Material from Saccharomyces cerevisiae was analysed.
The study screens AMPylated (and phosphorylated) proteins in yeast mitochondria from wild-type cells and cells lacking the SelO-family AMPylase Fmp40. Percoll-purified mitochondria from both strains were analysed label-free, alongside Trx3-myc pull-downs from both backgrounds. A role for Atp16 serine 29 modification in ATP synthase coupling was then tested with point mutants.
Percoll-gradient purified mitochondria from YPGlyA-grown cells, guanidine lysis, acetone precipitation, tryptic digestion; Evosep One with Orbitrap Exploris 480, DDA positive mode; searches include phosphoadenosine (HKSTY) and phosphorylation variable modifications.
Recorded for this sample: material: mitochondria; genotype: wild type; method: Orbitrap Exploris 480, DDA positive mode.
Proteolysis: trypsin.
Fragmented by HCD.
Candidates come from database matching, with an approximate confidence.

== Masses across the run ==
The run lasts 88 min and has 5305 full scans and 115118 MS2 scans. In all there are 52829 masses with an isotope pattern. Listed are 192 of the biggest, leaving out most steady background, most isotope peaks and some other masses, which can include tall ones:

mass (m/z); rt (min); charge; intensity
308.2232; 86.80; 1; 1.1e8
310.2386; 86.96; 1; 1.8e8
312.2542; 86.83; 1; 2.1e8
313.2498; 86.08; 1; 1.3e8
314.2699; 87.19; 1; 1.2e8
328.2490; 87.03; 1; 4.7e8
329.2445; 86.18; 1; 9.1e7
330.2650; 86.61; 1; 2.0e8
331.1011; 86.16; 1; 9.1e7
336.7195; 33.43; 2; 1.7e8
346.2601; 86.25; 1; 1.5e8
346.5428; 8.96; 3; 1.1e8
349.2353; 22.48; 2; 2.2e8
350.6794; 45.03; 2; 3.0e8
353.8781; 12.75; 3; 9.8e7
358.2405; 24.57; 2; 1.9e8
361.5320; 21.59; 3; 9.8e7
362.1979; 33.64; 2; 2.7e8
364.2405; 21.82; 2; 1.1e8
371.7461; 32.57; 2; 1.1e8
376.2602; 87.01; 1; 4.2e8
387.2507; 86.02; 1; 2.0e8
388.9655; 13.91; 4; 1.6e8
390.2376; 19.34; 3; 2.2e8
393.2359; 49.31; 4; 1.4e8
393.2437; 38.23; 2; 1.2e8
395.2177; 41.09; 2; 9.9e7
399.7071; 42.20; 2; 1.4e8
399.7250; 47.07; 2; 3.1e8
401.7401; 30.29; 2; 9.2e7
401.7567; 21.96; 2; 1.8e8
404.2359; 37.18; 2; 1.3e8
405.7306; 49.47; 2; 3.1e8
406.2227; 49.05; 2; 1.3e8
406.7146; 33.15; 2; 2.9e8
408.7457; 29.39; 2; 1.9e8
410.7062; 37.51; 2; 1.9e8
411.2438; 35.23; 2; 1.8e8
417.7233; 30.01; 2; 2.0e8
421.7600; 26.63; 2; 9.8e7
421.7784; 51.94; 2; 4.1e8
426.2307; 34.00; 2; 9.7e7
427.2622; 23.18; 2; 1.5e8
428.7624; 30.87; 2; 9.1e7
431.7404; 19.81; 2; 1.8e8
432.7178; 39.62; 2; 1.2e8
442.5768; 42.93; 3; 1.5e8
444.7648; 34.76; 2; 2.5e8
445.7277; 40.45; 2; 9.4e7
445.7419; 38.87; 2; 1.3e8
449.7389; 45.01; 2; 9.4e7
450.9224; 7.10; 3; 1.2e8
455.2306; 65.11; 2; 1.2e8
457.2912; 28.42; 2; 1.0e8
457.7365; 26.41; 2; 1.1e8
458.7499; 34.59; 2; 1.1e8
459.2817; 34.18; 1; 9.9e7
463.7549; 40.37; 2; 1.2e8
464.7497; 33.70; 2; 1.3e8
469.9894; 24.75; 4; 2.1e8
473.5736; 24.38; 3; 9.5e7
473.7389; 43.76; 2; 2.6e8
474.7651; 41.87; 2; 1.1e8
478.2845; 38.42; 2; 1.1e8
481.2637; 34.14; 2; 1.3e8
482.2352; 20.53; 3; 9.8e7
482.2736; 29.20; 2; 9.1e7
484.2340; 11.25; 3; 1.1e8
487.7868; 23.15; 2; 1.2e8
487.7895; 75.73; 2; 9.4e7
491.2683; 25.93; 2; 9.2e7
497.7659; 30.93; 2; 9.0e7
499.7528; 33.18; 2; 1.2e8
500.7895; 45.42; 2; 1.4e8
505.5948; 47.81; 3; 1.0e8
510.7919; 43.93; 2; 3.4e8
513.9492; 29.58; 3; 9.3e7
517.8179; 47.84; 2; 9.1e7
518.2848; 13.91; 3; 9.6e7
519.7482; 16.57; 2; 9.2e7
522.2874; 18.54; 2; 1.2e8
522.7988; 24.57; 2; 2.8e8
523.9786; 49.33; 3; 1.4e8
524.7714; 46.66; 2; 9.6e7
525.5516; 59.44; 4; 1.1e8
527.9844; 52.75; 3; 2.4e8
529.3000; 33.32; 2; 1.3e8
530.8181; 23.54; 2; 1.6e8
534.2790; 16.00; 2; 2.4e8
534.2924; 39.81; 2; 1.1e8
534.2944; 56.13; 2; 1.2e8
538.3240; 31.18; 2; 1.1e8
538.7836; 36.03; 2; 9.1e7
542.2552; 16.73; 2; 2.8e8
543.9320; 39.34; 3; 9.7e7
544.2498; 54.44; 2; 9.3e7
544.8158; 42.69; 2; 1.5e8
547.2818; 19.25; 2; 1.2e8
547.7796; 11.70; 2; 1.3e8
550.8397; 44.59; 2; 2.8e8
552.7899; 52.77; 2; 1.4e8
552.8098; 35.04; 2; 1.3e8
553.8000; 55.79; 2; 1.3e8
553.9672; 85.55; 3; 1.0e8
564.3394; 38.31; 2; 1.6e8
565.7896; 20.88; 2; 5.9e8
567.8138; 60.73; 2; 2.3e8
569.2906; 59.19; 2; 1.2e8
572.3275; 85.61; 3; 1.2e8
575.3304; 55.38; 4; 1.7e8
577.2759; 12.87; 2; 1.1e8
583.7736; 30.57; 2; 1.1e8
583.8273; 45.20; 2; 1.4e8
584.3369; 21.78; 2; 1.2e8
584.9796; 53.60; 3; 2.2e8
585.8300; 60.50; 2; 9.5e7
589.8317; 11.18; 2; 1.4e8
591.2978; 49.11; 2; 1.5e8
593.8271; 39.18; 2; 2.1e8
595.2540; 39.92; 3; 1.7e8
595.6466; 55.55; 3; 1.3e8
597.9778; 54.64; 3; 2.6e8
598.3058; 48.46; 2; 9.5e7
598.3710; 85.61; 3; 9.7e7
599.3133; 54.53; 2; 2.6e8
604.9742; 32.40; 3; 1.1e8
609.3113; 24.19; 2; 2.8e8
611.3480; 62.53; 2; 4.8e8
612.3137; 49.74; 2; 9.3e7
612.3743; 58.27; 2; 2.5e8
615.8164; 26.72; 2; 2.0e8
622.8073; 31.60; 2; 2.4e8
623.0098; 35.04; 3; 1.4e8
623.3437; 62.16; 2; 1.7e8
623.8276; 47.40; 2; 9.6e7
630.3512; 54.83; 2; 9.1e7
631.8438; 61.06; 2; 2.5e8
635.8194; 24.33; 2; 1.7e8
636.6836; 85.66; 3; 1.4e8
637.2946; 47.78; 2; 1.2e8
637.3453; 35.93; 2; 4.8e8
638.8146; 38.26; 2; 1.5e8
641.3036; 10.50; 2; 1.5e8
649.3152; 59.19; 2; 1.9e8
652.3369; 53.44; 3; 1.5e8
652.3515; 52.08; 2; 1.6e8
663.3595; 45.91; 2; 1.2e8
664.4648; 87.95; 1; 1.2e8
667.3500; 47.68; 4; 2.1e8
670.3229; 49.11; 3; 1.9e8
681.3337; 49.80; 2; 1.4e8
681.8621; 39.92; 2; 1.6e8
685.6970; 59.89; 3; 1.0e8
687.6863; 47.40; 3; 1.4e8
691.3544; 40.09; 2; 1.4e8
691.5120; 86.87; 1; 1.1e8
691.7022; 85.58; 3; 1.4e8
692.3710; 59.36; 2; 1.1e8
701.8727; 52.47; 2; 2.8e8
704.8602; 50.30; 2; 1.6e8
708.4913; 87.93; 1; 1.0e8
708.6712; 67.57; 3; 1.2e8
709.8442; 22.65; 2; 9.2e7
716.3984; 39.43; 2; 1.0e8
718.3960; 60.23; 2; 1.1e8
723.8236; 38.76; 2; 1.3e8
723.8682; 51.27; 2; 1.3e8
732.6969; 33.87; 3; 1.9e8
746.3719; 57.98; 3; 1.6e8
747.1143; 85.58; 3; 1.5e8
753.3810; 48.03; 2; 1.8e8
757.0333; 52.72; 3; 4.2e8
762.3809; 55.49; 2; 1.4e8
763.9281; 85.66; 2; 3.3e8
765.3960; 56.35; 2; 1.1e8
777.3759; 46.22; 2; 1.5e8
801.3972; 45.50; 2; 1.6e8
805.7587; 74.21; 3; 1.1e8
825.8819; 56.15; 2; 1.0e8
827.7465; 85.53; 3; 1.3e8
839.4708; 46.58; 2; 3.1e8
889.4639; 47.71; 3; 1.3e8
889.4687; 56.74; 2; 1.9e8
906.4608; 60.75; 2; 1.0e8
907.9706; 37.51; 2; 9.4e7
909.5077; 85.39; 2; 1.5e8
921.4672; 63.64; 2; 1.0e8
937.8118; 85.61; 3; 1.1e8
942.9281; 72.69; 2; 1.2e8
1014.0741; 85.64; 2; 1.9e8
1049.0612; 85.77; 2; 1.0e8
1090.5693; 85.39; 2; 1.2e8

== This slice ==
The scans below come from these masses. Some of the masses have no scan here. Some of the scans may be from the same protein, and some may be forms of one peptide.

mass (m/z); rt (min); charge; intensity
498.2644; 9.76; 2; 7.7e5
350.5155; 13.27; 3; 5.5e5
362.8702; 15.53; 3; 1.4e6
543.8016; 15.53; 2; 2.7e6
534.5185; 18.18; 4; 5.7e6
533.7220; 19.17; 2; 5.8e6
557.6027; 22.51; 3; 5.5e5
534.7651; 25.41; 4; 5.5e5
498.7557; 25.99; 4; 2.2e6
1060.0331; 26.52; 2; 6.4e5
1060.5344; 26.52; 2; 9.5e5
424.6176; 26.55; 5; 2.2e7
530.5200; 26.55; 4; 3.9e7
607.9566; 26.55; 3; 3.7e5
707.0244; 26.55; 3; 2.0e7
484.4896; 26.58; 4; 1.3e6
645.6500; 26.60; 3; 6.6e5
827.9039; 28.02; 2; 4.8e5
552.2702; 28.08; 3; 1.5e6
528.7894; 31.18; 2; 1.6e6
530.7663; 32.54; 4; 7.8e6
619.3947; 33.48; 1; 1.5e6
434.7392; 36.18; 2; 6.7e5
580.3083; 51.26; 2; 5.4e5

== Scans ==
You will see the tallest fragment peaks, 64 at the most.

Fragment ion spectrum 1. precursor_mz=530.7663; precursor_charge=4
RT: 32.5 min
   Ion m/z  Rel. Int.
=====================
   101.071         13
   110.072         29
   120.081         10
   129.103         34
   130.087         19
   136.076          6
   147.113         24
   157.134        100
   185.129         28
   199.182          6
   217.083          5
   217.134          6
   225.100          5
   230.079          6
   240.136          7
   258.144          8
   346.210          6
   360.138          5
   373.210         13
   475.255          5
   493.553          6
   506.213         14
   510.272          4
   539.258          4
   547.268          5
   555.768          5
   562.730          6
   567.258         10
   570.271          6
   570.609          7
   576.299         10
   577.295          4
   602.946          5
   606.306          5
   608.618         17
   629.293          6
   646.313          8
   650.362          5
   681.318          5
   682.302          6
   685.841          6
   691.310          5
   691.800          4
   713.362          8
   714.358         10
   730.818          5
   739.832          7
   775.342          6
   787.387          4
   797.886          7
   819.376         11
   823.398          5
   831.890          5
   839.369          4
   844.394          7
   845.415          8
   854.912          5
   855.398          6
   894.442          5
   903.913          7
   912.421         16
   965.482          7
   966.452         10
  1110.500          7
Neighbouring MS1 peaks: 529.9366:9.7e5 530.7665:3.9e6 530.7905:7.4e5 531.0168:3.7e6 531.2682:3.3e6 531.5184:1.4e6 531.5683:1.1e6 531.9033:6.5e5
Candidate peptides:
1. ALLNNSHLFHQ[+0.9840]MHTEAQK 85%
2. ALLNN[+0.9840]SHLFHQMHTEAQK 5%
From: Dihydrolipoyl dehydrogenase, mitochondrial (LPD1, P09624)
What each peak is, taking the likeliest candidate:
  147.113 y1
  346.210 y3
  475.255 y4
  576.299 y5
  713.362 y6
  844.394 y7
  1110.500 y9
  555.768 y9++
  629.293 y10++
  685.841 y11++
  797.886 y13++
  854.912 y14++
  570.271 y14+++
  185.129 b2
  823.398 b14++
  129.103 y1-H2O
  130.087 y1-NH3
  258.144 y2-NH3
  157.134 a2
  225.100 internal SH
  101.071 imm Q
  110.072 imm H
  120.081 imm F
  570.609 y14+++ isotope

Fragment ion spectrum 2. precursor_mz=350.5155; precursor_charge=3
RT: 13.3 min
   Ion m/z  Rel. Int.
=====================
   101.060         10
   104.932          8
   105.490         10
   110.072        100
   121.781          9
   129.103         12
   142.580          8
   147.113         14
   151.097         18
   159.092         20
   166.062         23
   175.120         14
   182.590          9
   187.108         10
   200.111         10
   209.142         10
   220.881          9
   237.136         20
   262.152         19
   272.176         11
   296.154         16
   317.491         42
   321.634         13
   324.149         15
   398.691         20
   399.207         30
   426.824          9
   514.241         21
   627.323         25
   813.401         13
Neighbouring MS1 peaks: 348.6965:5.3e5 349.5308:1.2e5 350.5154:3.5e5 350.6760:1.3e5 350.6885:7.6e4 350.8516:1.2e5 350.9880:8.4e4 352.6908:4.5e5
Candidate peptides:
1. VHWLDHSR 99%
From: Glutathione S-transferase 1 (GTT1, P40582)
What each peak is:
  175.120 y1
  262.152 y2
  399.207 y3
  200.111 y3++
  514.241 y4
  627.323 y5
  813.401 y6
  317.491 y7+++
  237.136 b2
  398.691 y6-NH3++
  209.142 a2
  296.154 internal HW-CO
  324.149 internal HW
  110.072 imm H
  159.092 imm W

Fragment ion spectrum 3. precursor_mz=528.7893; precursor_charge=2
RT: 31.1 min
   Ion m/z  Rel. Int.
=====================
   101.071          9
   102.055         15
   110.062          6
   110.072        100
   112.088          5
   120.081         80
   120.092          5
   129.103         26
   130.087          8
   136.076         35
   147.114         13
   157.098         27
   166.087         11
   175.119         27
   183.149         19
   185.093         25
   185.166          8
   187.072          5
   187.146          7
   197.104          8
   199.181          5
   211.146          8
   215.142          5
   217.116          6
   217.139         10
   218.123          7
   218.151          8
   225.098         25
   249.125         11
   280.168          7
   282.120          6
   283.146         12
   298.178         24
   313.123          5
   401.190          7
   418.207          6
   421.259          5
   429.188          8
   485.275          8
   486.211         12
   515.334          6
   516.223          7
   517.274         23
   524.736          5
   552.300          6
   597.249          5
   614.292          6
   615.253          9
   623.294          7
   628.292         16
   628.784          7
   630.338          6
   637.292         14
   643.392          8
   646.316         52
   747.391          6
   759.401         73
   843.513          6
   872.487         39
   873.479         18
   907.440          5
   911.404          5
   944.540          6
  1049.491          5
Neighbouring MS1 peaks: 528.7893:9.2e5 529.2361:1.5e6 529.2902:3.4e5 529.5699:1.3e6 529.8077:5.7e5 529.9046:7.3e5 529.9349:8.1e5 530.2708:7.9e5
Candidate peptides:
1. SPLLEVQDR 99%
From: Glutathione S-transferase 1 (GTT1, P40582)
What each peak is:
  175.119 y1
  418.207 y3
  517.274 y4
  646.316 y5
  759.401 y6
  872.487 y7
  485.275 y8++
  185.093 b2
  298.178 b3
  280.168 b3-H2O
  157.098 a2
  101.071 imm Q
  102.055 imm E
  112.088 imm R-NH3

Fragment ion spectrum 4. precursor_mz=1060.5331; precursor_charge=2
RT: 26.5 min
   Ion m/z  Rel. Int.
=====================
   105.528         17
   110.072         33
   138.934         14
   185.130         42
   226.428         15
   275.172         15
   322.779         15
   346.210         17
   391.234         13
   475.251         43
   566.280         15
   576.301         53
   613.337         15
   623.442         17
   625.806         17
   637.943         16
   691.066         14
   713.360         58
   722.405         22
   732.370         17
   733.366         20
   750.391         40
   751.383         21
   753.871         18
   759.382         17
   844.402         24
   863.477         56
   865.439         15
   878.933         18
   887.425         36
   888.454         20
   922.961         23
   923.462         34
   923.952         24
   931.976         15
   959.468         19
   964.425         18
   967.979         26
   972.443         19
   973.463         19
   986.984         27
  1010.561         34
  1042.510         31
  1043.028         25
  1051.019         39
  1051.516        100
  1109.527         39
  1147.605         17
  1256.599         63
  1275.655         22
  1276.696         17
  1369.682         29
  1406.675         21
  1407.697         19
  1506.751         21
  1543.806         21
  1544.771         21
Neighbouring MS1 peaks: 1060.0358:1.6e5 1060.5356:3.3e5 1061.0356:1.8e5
Candidate peptides:
1. ALLNNSHLFHQMHTEAQK picked at isotope +1 99%
From: Dihydrolipoyl dehydrogenase, mitochondrial (LPD1, P09624)
What each peak is:
  275.172 y2
  346.210 y3
  475.251 y4
  576.301 y5
  713.360 y6
  844.402 y7
  972.443 y8
  1109.527 y9
  1256.599 y10
  1369.682 y11
  1506.751 y12
  753.871 y12++
  967.979 y16++
  185.130 b2
  613.337 b6
  750.391 b7
  863.477 b8
  1010.561 b9
  1147.605 b10
  1275.655 b11
  1406.675 b12
  887.425 b15++
  922.961 b16++
  986.984 b17++
  959.468 y16-NH3++
  732.370 b7-H2O
  733.366 b7-NH3
  1051.019 precursor-H2O++
  1051.516 precursor-NH3++
  110.072 imm H
  923.462 b16++ isotope

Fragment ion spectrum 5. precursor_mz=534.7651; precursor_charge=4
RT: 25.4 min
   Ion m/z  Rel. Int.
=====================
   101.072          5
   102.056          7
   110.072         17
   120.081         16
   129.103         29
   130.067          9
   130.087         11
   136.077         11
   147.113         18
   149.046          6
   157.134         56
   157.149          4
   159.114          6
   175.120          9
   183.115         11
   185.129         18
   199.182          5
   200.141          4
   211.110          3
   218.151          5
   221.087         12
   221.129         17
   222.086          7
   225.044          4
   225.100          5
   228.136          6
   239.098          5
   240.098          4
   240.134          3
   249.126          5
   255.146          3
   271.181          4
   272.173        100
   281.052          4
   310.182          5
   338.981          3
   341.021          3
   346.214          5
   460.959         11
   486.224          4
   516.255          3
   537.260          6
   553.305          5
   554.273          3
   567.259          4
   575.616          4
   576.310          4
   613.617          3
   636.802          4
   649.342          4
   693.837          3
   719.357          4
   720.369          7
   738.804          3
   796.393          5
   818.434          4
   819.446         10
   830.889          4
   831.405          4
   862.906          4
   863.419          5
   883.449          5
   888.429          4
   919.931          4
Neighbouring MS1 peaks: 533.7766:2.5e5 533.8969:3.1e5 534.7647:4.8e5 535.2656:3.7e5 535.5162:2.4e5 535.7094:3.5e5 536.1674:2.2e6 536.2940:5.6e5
Compared with scan 1, the neutral mass is about 16.00 Da heavier. Shared peaks include scan 1's b2, y1, y3 and y5. Moved by the same mass, divided by the ion's charge: that scan's b14++ to 831.405, y14++ to 862.906, y14+++ to 575.616.
Candidate peptides:
1. ALLNN[+0.9840]SHLFHQM[+15.9949]HTEAQK 70%
2. ALLN[+0.9840]NSHLFHQM[+15.9949]HTEAQK 10%
3. none of these 20%
From: Dihydrolipoyl dehydrogenase, mitochondrial (LPD1, P09624), if the peptide is right
What each peak is, taking the likeliest candidate:
  147.113 y1
  346.214 y3
  576.310 y5
  636.802 y10++
  537.260 y13+++
  862.906 y14++
  575.616 y14+++
  919.931 y15++
  613.617 y15+++
  185.129 b2
  831.405 b14++
  129.103 y1-H2O
  130.087 y1-NH3
  486.224 y8-NH3++
  796.393 y13-H2O++
  157.134 a2
  101.072 imm Q
  102.056 imm E
  110.072 imm H
  120.081 imm F

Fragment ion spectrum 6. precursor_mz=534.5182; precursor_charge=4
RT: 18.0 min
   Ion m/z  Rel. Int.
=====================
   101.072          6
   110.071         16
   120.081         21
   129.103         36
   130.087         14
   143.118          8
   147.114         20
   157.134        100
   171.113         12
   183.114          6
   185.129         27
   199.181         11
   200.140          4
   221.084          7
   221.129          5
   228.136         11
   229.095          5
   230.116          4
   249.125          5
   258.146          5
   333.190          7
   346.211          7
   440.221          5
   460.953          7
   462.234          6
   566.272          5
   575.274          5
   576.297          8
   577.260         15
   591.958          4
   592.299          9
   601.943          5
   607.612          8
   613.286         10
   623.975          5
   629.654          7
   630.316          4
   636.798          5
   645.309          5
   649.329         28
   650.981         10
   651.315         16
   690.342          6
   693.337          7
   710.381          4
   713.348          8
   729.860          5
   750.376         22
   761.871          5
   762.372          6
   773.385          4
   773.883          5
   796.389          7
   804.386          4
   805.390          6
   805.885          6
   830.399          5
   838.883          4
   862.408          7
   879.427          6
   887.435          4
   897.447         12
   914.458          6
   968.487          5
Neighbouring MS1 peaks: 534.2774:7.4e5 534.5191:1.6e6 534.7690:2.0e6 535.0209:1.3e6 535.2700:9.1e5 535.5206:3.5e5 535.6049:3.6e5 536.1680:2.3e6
Candidate peptides:
1. ALLNNSHLYHQMHTEAQK 60%
2. ALLNNSHLFHQM[+15.9949]HTEAQK 30%
What each peak is, taking the likeliest candidate:
  147.114 y1
  346.211 y3
  576.297 y5
  636.798 y10++
  693.337 y11++
  761.871 y12++
  805.390 y13++
  862.408 y14++
  575.274 y14+++
  613.286 y15+++
  650.981 y16+++
  185.129 b2
  129.103 y1-H2O
  130.087 y1-NH3
  258.146 y2-NH3
  796.389 y13-H2O++
  157.134 a2
  200.140 internal LN-CO
  228.136 internal LN
  229.095 internal NN
  101.072 imm Q
  110.071 imm H
  651.315 y16+++ isotope
  762.372 y12++ isotope
  805.885 y13++ isotope
Probably mixed in: VAFTGSTATGR, 2+, precursor 534.28. Ions: b2 171.113, y3 333.190, y7 649.329, y8 750.376, y9 897.447, y10 968.487

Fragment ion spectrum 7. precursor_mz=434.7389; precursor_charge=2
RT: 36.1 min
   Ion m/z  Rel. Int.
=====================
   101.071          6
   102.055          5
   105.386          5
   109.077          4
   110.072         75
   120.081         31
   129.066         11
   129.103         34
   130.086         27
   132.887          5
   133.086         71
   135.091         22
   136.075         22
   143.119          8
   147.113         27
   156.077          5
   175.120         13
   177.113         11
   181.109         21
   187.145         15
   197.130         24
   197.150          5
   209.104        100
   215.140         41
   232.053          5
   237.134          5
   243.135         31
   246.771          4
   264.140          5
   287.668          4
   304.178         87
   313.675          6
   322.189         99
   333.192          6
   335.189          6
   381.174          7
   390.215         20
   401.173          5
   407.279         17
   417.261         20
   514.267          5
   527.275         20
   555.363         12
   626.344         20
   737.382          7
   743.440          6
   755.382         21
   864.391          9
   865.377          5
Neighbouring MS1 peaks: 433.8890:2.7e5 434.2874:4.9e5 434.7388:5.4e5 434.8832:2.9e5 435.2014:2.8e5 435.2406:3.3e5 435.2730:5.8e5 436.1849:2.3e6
Candidate peptides:
1. LEVHGWK 99%
From: Mitochondrial RNA-splicing protein MRS4 (MRS4, P23500)
What each peak is:
  147.113 y1
  333.192 y2
  390.215 y3
  527.275 y4
  264.140 y4++
  626.344 y5
  313.675 y5++
  755.382 y6
  243.135 b2
  129.103 y1-H2O
  130.086 y1-NH3
  737.382 y6-H2O
  215.140 a2
  102.055 imm E
  110.072 imm H

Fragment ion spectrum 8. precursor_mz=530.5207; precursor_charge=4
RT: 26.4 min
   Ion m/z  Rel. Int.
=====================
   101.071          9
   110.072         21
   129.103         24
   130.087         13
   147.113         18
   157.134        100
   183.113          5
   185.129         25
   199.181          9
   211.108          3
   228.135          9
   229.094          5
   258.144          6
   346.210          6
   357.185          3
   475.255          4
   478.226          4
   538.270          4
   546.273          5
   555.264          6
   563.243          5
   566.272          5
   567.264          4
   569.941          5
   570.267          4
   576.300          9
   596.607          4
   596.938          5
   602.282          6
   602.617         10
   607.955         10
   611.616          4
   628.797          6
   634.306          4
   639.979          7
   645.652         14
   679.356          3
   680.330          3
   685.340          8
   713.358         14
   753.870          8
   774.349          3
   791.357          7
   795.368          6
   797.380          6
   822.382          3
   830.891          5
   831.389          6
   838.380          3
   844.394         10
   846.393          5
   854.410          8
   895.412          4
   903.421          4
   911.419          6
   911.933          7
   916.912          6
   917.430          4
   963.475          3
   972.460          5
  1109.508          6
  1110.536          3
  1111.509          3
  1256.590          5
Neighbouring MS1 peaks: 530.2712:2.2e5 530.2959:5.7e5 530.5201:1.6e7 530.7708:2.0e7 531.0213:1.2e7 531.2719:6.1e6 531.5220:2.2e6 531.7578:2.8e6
Against scan 1, the neutral mass is about 0.98 Da lighter. Recurring here: scan 1's b2, y1, y3, y4, y5, y6 and y7. Moved by the same mass, divided by the ion's charge: scan 1's y9++ to 555.264, y10++ to 628.797, y11++ to 685.340, y13++ to 797.380, y14++ to 854.410.
Candidate peptides:
1. ALLNNSHLFHQMHTEAQK 99%
From: Dihydrolipoyl dehydrogenase, mitochondrial (LPD1, P09624)
What each peak is:
  147.113 y1
  346.210 y3
  475.255 y4
  576.300 y5
  713.358 y6
  357.185 y6++
  844.394 y7
  972.460 y8
  555.264 y9++
  1256.590 y10
  628.797 y10++
  685.340 y11++
  753.870 y12++
  797.380 y13++
  854.410 y14++
  569.941 y14+++
  607.955 y15+++
  645.652 y16+++
  185.129 b2
  129.103 y1-H2O
  130.087 y1-NH3
  258.144 y2-NH3
  478.226 y8-NH3++
  157.134 a2
  228.135 internal LN
  229.094 internal NN
  101.071 imm Q
  110.072 imm H

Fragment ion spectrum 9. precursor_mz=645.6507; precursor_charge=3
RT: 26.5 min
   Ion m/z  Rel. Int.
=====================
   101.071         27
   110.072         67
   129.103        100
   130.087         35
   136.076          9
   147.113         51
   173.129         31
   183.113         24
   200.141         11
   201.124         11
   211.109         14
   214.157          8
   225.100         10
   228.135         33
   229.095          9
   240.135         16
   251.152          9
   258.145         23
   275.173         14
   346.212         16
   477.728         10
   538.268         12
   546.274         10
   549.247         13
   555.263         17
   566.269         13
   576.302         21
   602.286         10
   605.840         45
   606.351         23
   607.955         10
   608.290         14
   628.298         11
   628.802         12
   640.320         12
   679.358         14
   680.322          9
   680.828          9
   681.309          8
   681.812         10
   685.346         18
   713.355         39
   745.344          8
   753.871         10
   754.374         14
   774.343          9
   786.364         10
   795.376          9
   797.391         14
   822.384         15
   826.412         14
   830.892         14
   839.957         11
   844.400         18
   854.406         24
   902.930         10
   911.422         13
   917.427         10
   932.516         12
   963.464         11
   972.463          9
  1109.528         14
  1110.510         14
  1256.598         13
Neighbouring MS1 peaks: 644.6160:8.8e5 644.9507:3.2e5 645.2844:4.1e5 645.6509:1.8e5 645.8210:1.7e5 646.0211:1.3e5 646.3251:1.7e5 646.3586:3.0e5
Compared with scan 8, this peptide measures about 184.12 Da lighter. Recurring here: that scan's y9++, y10, y10++, y11++, y12++, y13++, y14++ and y15+++.
Candidate peptides:
1. LNNSHLFHQMHTEAQK 99%
From: Dihydrolipoyl dehydrogenase, mitochondrial (LPD1, P09624)
What each peak is:
  147.113 y1
  275.173 y2
  346.212 y3
  576.302 y5
  713.355 y6
  844.400 y7
  972.463 y8
  1109.528 y9
  555.263 y9++
  1256.598 y10
  628.802 y10++
  685.346 y11++
  753.871 y12++
  797.391 y13++
  854.406 y14++
  911.422 y15++
  607.955 y15+++
  228.135 b2
  566.269 b5
  679.358 b6
  826.412 b7
  963.464 b8
  546.274 b9++
  680.322 b11++
  795.376 b13++
  830.892 b14++
  129.103 y1-H2O
  130.087 y1-NH3
  258.145 y2-NH3
  477.728 y8-H2O++
  745.344 y12-NH3++
  902.930 y15-NH3++
  211.109 b2-NH3
  549.247 b5-NH3
  786.364 b13-H2O++
  822.384 b14-NH3++
  200.141 a2
  225.100 internal SH
  229.095 internal NN
  251.152 internal HL
  101.071 imm Q
  110.072 imm H
  608.290 y15+++ isotope
  680.828 b11++ isotope
  754.374 y12++ isotope

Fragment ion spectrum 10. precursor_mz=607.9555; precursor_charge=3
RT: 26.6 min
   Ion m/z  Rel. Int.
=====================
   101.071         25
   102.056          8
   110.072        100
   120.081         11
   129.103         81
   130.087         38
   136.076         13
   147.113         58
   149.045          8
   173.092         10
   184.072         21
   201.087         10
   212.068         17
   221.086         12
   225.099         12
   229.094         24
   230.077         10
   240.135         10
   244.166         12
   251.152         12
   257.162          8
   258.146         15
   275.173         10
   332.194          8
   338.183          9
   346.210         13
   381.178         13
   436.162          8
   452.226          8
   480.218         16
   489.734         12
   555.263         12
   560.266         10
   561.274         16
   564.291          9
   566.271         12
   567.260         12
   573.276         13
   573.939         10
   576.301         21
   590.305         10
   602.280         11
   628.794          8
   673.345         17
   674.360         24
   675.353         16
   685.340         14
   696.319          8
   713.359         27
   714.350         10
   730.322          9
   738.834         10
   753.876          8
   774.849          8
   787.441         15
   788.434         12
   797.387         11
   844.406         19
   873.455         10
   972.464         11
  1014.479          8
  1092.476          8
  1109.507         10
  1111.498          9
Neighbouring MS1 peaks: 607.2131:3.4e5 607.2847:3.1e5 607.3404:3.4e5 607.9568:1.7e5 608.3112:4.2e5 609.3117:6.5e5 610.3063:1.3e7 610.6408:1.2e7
Relative to scan 9, this peptide measures about 113.09 Da lighter. The peaks in common include that scan's y6, y7, y8, y9++, y10++, y11++, y12++ and y13++. Moved by the same mass, divided by the ion's charge: scan 9's b6 to 566.271 (b5 here), b9++ to 489.734 (b8++ here), b13++ to 738.834 (b12++ here).
Candidate peptides:
1. NNSHLFHQMHTEAQK 99%
From: Dihydrolipoyl dehydrogenase, mitochondrial (LPD1, P09624)
What each peak is:
  147.113 y1
  275.173 y2
  346.210 y3
  576.301 y5
  713.359 y6
  844.406 y7
  972.464 y8
  555.263 y9++
  628.794 y10++
  685.340 y11++
  753.876 y12++
  797.387 y13++
  229.094 b2
  566.271 b5
  489.734 b8++
  1109.507 b9
  738.834 b12++
  129.103 y1-H2O
  130.087 y1-NH3
  257.162 y2-H2O
  258.146 y2-NH3
  212.068 b2-NH3
  436.162 b4-NH3
  696.319 b6-NH3
  1092.476 b9-NH3
  730.322 b12-NH3++
  602.280 precursor-NH3+++
  173.092 internal EA-CO
  201.087 internal EA
  225.099 internal SH
  251.152 internal HL
  338.183 internal SHL
  452.226 internal NSHL
  101.071 imm Q
  102.056 imm E
  110.072 imm H
  120.081 imm F

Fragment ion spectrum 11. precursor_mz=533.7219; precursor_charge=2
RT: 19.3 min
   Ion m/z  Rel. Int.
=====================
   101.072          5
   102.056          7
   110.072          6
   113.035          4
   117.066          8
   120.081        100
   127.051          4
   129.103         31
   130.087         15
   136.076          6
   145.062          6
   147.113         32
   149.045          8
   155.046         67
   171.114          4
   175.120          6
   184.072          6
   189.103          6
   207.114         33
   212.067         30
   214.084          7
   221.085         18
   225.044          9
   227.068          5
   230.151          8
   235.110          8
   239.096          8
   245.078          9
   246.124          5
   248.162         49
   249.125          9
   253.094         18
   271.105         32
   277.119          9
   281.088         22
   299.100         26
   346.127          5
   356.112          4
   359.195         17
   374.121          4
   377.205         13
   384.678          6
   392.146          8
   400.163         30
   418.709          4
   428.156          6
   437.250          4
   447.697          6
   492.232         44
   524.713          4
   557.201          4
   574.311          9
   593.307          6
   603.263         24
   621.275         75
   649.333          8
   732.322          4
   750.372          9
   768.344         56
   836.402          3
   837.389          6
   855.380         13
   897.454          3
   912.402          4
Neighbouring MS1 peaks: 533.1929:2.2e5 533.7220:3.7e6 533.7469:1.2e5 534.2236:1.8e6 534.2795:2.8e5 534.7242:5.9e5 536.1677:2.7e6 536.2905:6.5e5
Candidate peptides:
1. GN[-17.0265]GSFEDETK 75%
2. none of these 25%
From: Dihydrolipoyl dehydrogenase, mitochondrial (LPD1, P09624), if the peptide is right
What each peak is:
  147.113 y1
  248.162 y2
  377.205 y3
  492.232 y4
  621.275 y5
  768.344 y6
  384.678 y6++
  855.380 y7
  912.402 y8
  155.046 b2
  212.067 b3
  299.100 b4
  129.103 y1-H2O
  130.087 y1-NH3
  230.151 y2-H2O
  359.195 y3-H2O
  603.263 y5-H2O
  447.697 y8-H2O++
  281.088 b4-H2O
  428.156 b5-H2O
  557.201 b6-H2O
  127.051 a2
  184.072 a3
  271.105 a4
  524.713 precursor-H2O++
  117.066 internal GS-CO
  145.062 internal GS
  207.114 internal SF-CO
  227.068 internal ED-H2O
  235.110 internal SF
  245.078 internal ED
  249.125 internal FE-CO
  277.119 internal FE
  346.127 internal DET
  356.112 internal EDE-H2O
  374.121 internal EDE
  392.146 internal FED
  102.056 imm E
  120.081 imm F

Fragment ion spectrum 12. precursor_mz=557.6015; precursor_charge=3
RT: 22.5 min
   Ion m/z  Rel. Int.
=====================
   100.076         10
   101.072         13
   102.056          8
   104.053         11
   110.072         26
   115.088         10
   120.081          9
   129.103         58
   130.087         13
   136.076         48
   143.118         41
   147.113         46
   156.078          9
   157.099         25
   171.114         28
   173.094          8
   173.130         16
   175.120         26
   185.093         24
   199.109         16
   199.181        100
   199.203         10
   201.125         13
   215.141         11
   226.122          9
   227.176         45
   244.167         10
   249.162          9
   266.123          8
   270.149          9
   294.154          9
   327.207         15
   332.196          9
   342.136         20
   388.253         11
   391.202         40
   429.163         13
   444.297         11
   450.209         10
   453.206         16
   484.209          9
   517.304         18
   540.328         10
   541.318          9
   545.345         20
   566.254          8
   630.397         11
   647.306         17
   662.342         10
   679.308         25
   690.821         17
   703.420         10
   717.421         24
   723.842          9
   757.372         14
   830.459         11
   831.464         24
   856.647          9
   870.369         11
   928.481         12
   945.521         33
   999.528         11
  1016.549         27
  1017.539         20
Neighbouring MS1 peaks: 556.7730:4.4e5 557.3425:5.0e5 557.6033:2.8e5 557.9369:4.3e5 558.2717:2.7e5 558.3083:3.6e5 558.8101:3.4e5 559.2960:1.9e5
Candidate peptides:
1. LISPEDMQTHQPM[+15.9949]K 99%
From: Mitochondrial RNA-splicing protein MRS4 (MRS4, P23500)
What each peak is:
  147.113 y1
  294.154 y2
  391.202 y3
  757.372 y6
  566.254 y9++
  679.308 y11++
  453.206 y11+++
  227.176 b2
  129.103 y1-H2O
  130.087 y1-NH3
  327.207 y3-CH4SO
  647.306 y11-CH4SO++
  199.181 a2
  429.163 internal SPED
  101.072 imm Q
  102.056 imm E
  104.053 imm M
  110.072 imm H

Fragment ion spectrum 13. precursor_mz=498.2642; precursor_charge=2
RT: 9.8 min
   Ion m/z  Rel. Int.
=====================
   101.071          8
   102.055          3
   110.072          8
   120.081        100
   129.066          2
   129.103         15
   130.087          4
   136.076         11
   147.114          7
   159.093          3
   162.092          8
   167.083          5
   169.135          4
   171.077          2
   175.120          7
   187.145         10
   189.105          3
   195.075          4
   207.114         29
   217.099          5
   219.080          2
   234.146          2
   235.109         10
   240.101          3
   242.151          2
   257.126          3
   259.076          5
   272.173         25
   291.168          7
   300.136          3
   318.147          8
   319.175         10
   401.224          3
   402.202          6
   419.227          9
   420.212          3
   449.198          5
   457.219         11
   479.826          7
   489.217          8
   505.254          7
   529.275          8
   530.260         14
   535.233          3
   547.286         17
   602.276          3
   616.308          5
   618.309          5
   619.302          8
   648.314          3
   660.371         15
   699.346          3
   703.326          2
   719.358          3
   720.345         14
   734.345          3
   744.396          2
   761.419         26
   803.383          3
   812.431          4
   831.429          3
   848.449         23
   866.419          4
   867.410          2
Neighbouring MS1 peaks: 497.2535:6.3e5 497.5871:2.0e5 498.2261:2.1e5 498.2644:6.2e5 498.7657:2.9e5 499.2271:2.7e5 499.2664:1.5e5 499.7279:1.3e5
Candidate peptides:
1. KFVDETTR 95%
From: Phosphatidylinositol transfer protein SFH5 (SFH5, P47008)
What each peak is:
  175.120 y1
  867.410 y7
  619.302 b5
  720.345 b6
  602.276 b5-NH3
  703.326 b6-NH3
  803.383 b7-H2O
  402.202 b7-H2O++
  102.055 imm E
  120.081 imm F

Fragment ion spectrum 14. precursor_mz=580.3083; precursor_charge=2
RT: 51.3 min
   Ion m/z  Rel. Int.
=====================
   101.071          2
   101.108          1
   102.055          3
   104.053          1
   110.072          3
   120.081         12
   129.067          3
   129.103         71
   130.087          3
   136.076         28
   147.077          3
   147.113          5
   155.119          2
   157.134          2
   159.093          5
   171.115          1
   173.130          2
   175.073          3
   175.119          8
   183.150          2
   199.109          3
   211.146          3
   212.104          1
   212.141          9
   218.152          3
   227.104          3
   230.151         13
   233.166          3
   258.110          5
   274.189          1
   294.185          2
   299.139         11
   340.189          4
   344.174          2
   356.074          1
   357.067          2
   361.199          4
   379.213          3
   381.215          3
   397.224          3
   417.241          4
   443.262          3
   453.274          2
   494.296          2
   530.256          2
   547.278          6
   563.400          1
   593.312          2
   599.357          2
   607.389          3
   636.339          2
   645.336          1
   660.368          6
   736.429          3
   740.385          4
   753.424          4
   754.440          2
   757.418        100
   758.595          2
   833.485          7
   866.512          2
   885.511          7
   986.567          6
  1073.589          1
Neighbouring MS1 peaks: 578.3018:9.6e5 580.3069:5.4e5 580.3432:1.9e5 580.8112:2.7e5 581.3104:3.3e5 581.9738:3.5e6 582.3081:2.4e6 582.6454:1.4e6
Candidate peptides:
1. YYPELLYAK 99%
From: Phosphatidylinositol transfer protein SFH5 (SFH5, P47008)
What each peak is:
  147.113 y1
  218.152 y2
  381.215 y3
  494.296 y4
  607.389 y5
  736.429 y6
  833.485 y7
  417.241 y7++
  129.103 y1-H2O
  130.087 y1-NH3
  299.139 a2
  101.108 imm K
  102.055 imm E
  136.076 imm Y

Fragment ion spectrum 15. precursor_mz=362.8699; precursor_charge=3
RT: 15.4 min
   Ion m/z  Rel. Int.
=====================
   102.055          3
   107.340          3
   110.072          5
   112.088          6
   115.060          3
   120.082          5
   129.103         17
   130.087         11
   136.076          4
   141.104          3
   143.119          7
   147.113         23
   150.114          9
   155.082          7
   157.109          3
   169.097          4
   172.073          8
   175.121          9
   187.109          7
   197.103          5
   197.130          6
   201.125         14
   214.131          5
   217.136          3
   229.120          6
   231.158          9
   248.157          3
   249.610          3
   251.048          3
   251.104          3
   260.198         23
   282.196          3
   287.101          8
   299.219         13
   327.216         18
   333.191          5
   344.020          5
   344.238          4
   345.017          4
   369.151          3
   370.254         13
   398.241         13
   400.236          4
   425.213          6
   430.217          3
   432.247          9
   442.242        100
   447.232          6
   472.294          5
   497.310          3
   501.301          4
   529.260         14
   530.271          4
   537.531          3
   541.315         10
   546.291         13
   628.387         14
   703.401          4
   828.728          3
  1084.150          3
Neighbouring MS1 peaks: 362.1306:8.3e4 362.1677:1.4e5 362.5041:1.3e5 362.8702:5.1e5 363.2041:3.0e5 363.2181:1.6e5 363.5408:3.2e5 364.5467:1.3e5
Candidate peptides:
1. RGIDVNGDIK 99%
From: Dihydrolipoyl dehydrogenase, mitochondrial (LPD1, P09624)
What each peak is:
  147.113 y1
  260.198 y2
  432.247 y4
  546.291 y5
  214.131 b2
  327.216 b3
  442.242 b4
  541.315 b5
  129.103 y1-H2O
  130.087 y1-NH3
  529.260 y5-NH3
  197.103 b2-NH3
  425.213 b4-NH3
  299.219 a3
  172.073 internal NG
  201.125 internal ID-CO
  229.120 internal ID
  287.101 internal NGD
  112.088 imm R-NH3

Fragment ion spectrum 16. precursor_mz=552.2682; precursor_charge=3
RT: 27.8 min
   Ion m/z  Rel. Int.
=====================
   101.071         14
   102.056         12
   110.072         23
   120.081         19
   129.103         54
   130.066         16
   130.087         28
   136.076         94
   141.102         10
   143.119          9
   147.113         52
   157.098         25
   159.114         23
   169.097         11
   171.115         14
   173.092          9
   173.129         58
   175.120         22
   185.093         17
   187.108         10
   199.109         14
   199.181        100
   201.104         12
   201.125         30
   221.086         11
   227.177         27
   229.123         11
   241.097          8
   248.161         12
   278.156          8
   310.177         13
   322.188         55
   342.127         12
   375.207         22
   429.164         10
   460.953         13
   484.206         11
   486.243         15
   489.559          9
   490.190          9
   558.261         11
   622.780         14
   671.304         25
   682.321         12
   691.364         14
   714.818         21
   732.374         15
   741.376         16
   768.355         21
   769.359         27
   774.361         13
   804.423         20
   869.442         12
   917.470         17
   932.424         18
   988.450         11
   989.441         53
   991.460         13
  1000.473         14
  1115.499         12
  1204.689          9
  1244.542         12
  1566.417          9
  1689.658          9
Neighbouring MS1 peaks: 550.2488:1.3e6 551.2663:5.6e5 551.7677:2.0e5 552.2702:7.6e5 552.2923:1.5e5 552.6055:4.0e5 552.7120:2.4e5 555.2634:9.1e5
Compared with scan 12, this peptide measures about 16.00 Da lighter. Recurring here: that scan's b2 and y1. Shifted by that mass, divided by the ion's charge: scan 12's y2 to 278.156, y3 to 375.207, y6 to 741.376, y9++ to 558.261, y11++ to 671.304.
Candidate peptides:
1. LISPEDMQTHQPMK 90%
From: Mitochondrial RNA-splicing protein MRS4 (MRS4, P23500)
What each peak is:
  147.113 y1
  278.156 y2
  375.207 y3
  741.376 y6
  869.442 y7
  1000.473 y8
  1115.499 y9
  558.261 y9++
  1244.542 y10
  622.780 y10++
  671.304 y11++
  714.818 y12++
  227.177 b2
  129.103 y1-H2O
  130.087 y1-NH3
  486.243 y4-NH3
  768.355 b7-H2O
  199.181 a2
  429.164 internal SPED
  101.071 imm Q
  102.056 imm E
  110.072 imm H

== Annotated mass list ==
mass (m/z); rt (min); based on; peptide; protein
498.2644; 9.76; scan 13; KFVDETTR; SFH5
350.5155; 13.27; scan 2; VHWLDHSR; GTT1
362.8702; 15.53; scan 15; RGIDVNGDIK; LPD1
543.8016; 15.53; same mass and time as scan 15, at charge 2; RGIDVNGDIK; LPD1
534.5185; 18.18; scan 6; ALLNNSHLYHQMHTEAQK (uncertain); -
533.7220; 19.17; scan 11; GN[-17.0265]GSFEDETK (uncertain); LPD1, if the peptide is right
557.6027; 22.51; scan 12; LISPEDMQTHQPM[+15.9949]K; MRS4
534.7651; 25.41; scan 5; ALLNN[+0.9840]SHLFHQM[+15.9949]HTEAQK (uncertain); LPD1, if the peptide is right
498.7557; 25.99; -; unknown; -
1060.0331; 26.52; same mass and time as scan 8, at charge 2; ALLNNSHLFHQMHTEAQK; LPD1
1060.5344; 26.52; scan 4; ALLNNSHLFHQMHTEAQK picked at isotope +1; LPD1
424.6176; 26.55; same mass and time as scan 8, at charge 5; ALLNNSHLFHQMHTEAQK; LPD1
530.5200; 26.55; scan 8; ALLNNSHLFHQMHTEAQK; LPD1
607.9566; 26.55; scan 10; NNSHLFHQMHTEAQK; LPD1
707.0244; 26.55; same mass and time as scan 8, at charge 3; ALLNNSHLFHQMHTEAQK; LPD1
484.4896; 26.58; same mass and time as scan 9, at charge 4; LNNSHLFHQMHTEAQK; LPD1
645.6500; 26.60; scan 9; LNNSHLFHQMHTEAQK; LPD1
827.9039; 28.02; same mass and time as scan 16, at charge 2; LISPEDMQTHQPMK; MRS4
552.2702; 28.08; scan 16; LISPEDMQTHQPMK; MRS4
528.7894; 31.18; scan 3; SPLLEVQDR; GTT1
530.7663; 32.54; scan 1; ALLNNSHLFHQ[+0.9840]MHTEAQK (site uncertain); LPD1
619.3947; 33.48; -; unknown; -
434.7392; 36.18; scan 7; LEVHGWK; MRS4
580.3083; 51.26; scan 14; YYPELLYAK; SFH5

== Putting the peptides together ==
- Scans 1, 4, 8, 9, 10 and 15: 4 peptides of Dihydrolipoyl dehydrogenase, mitochondrial (LPD1, P09624). These scans cover residues 75-102 of its 499 residues. Scans 5 and 11 may belong here too.
- Scans 2 and 3: 2 peptides of Glutathione S-transferase 1 (GTT1, P40582). These scans cover residues 8-15 and 56-64 of its 234 residues.
- Scans 7, 12 and 16: 2 peptides of Mitochondrial RNA-splicing protein MRS4 (MRS4, P23500). These scans cover residues 109-122 and 264-270 of its 304 residues.
- Scans 13 and 14: 2 peptides of Phosphatidylinositol transfer protein SFH5 (SFH5, P47008). These scans cover residues 201-209 and 227-234 of its 294 residues.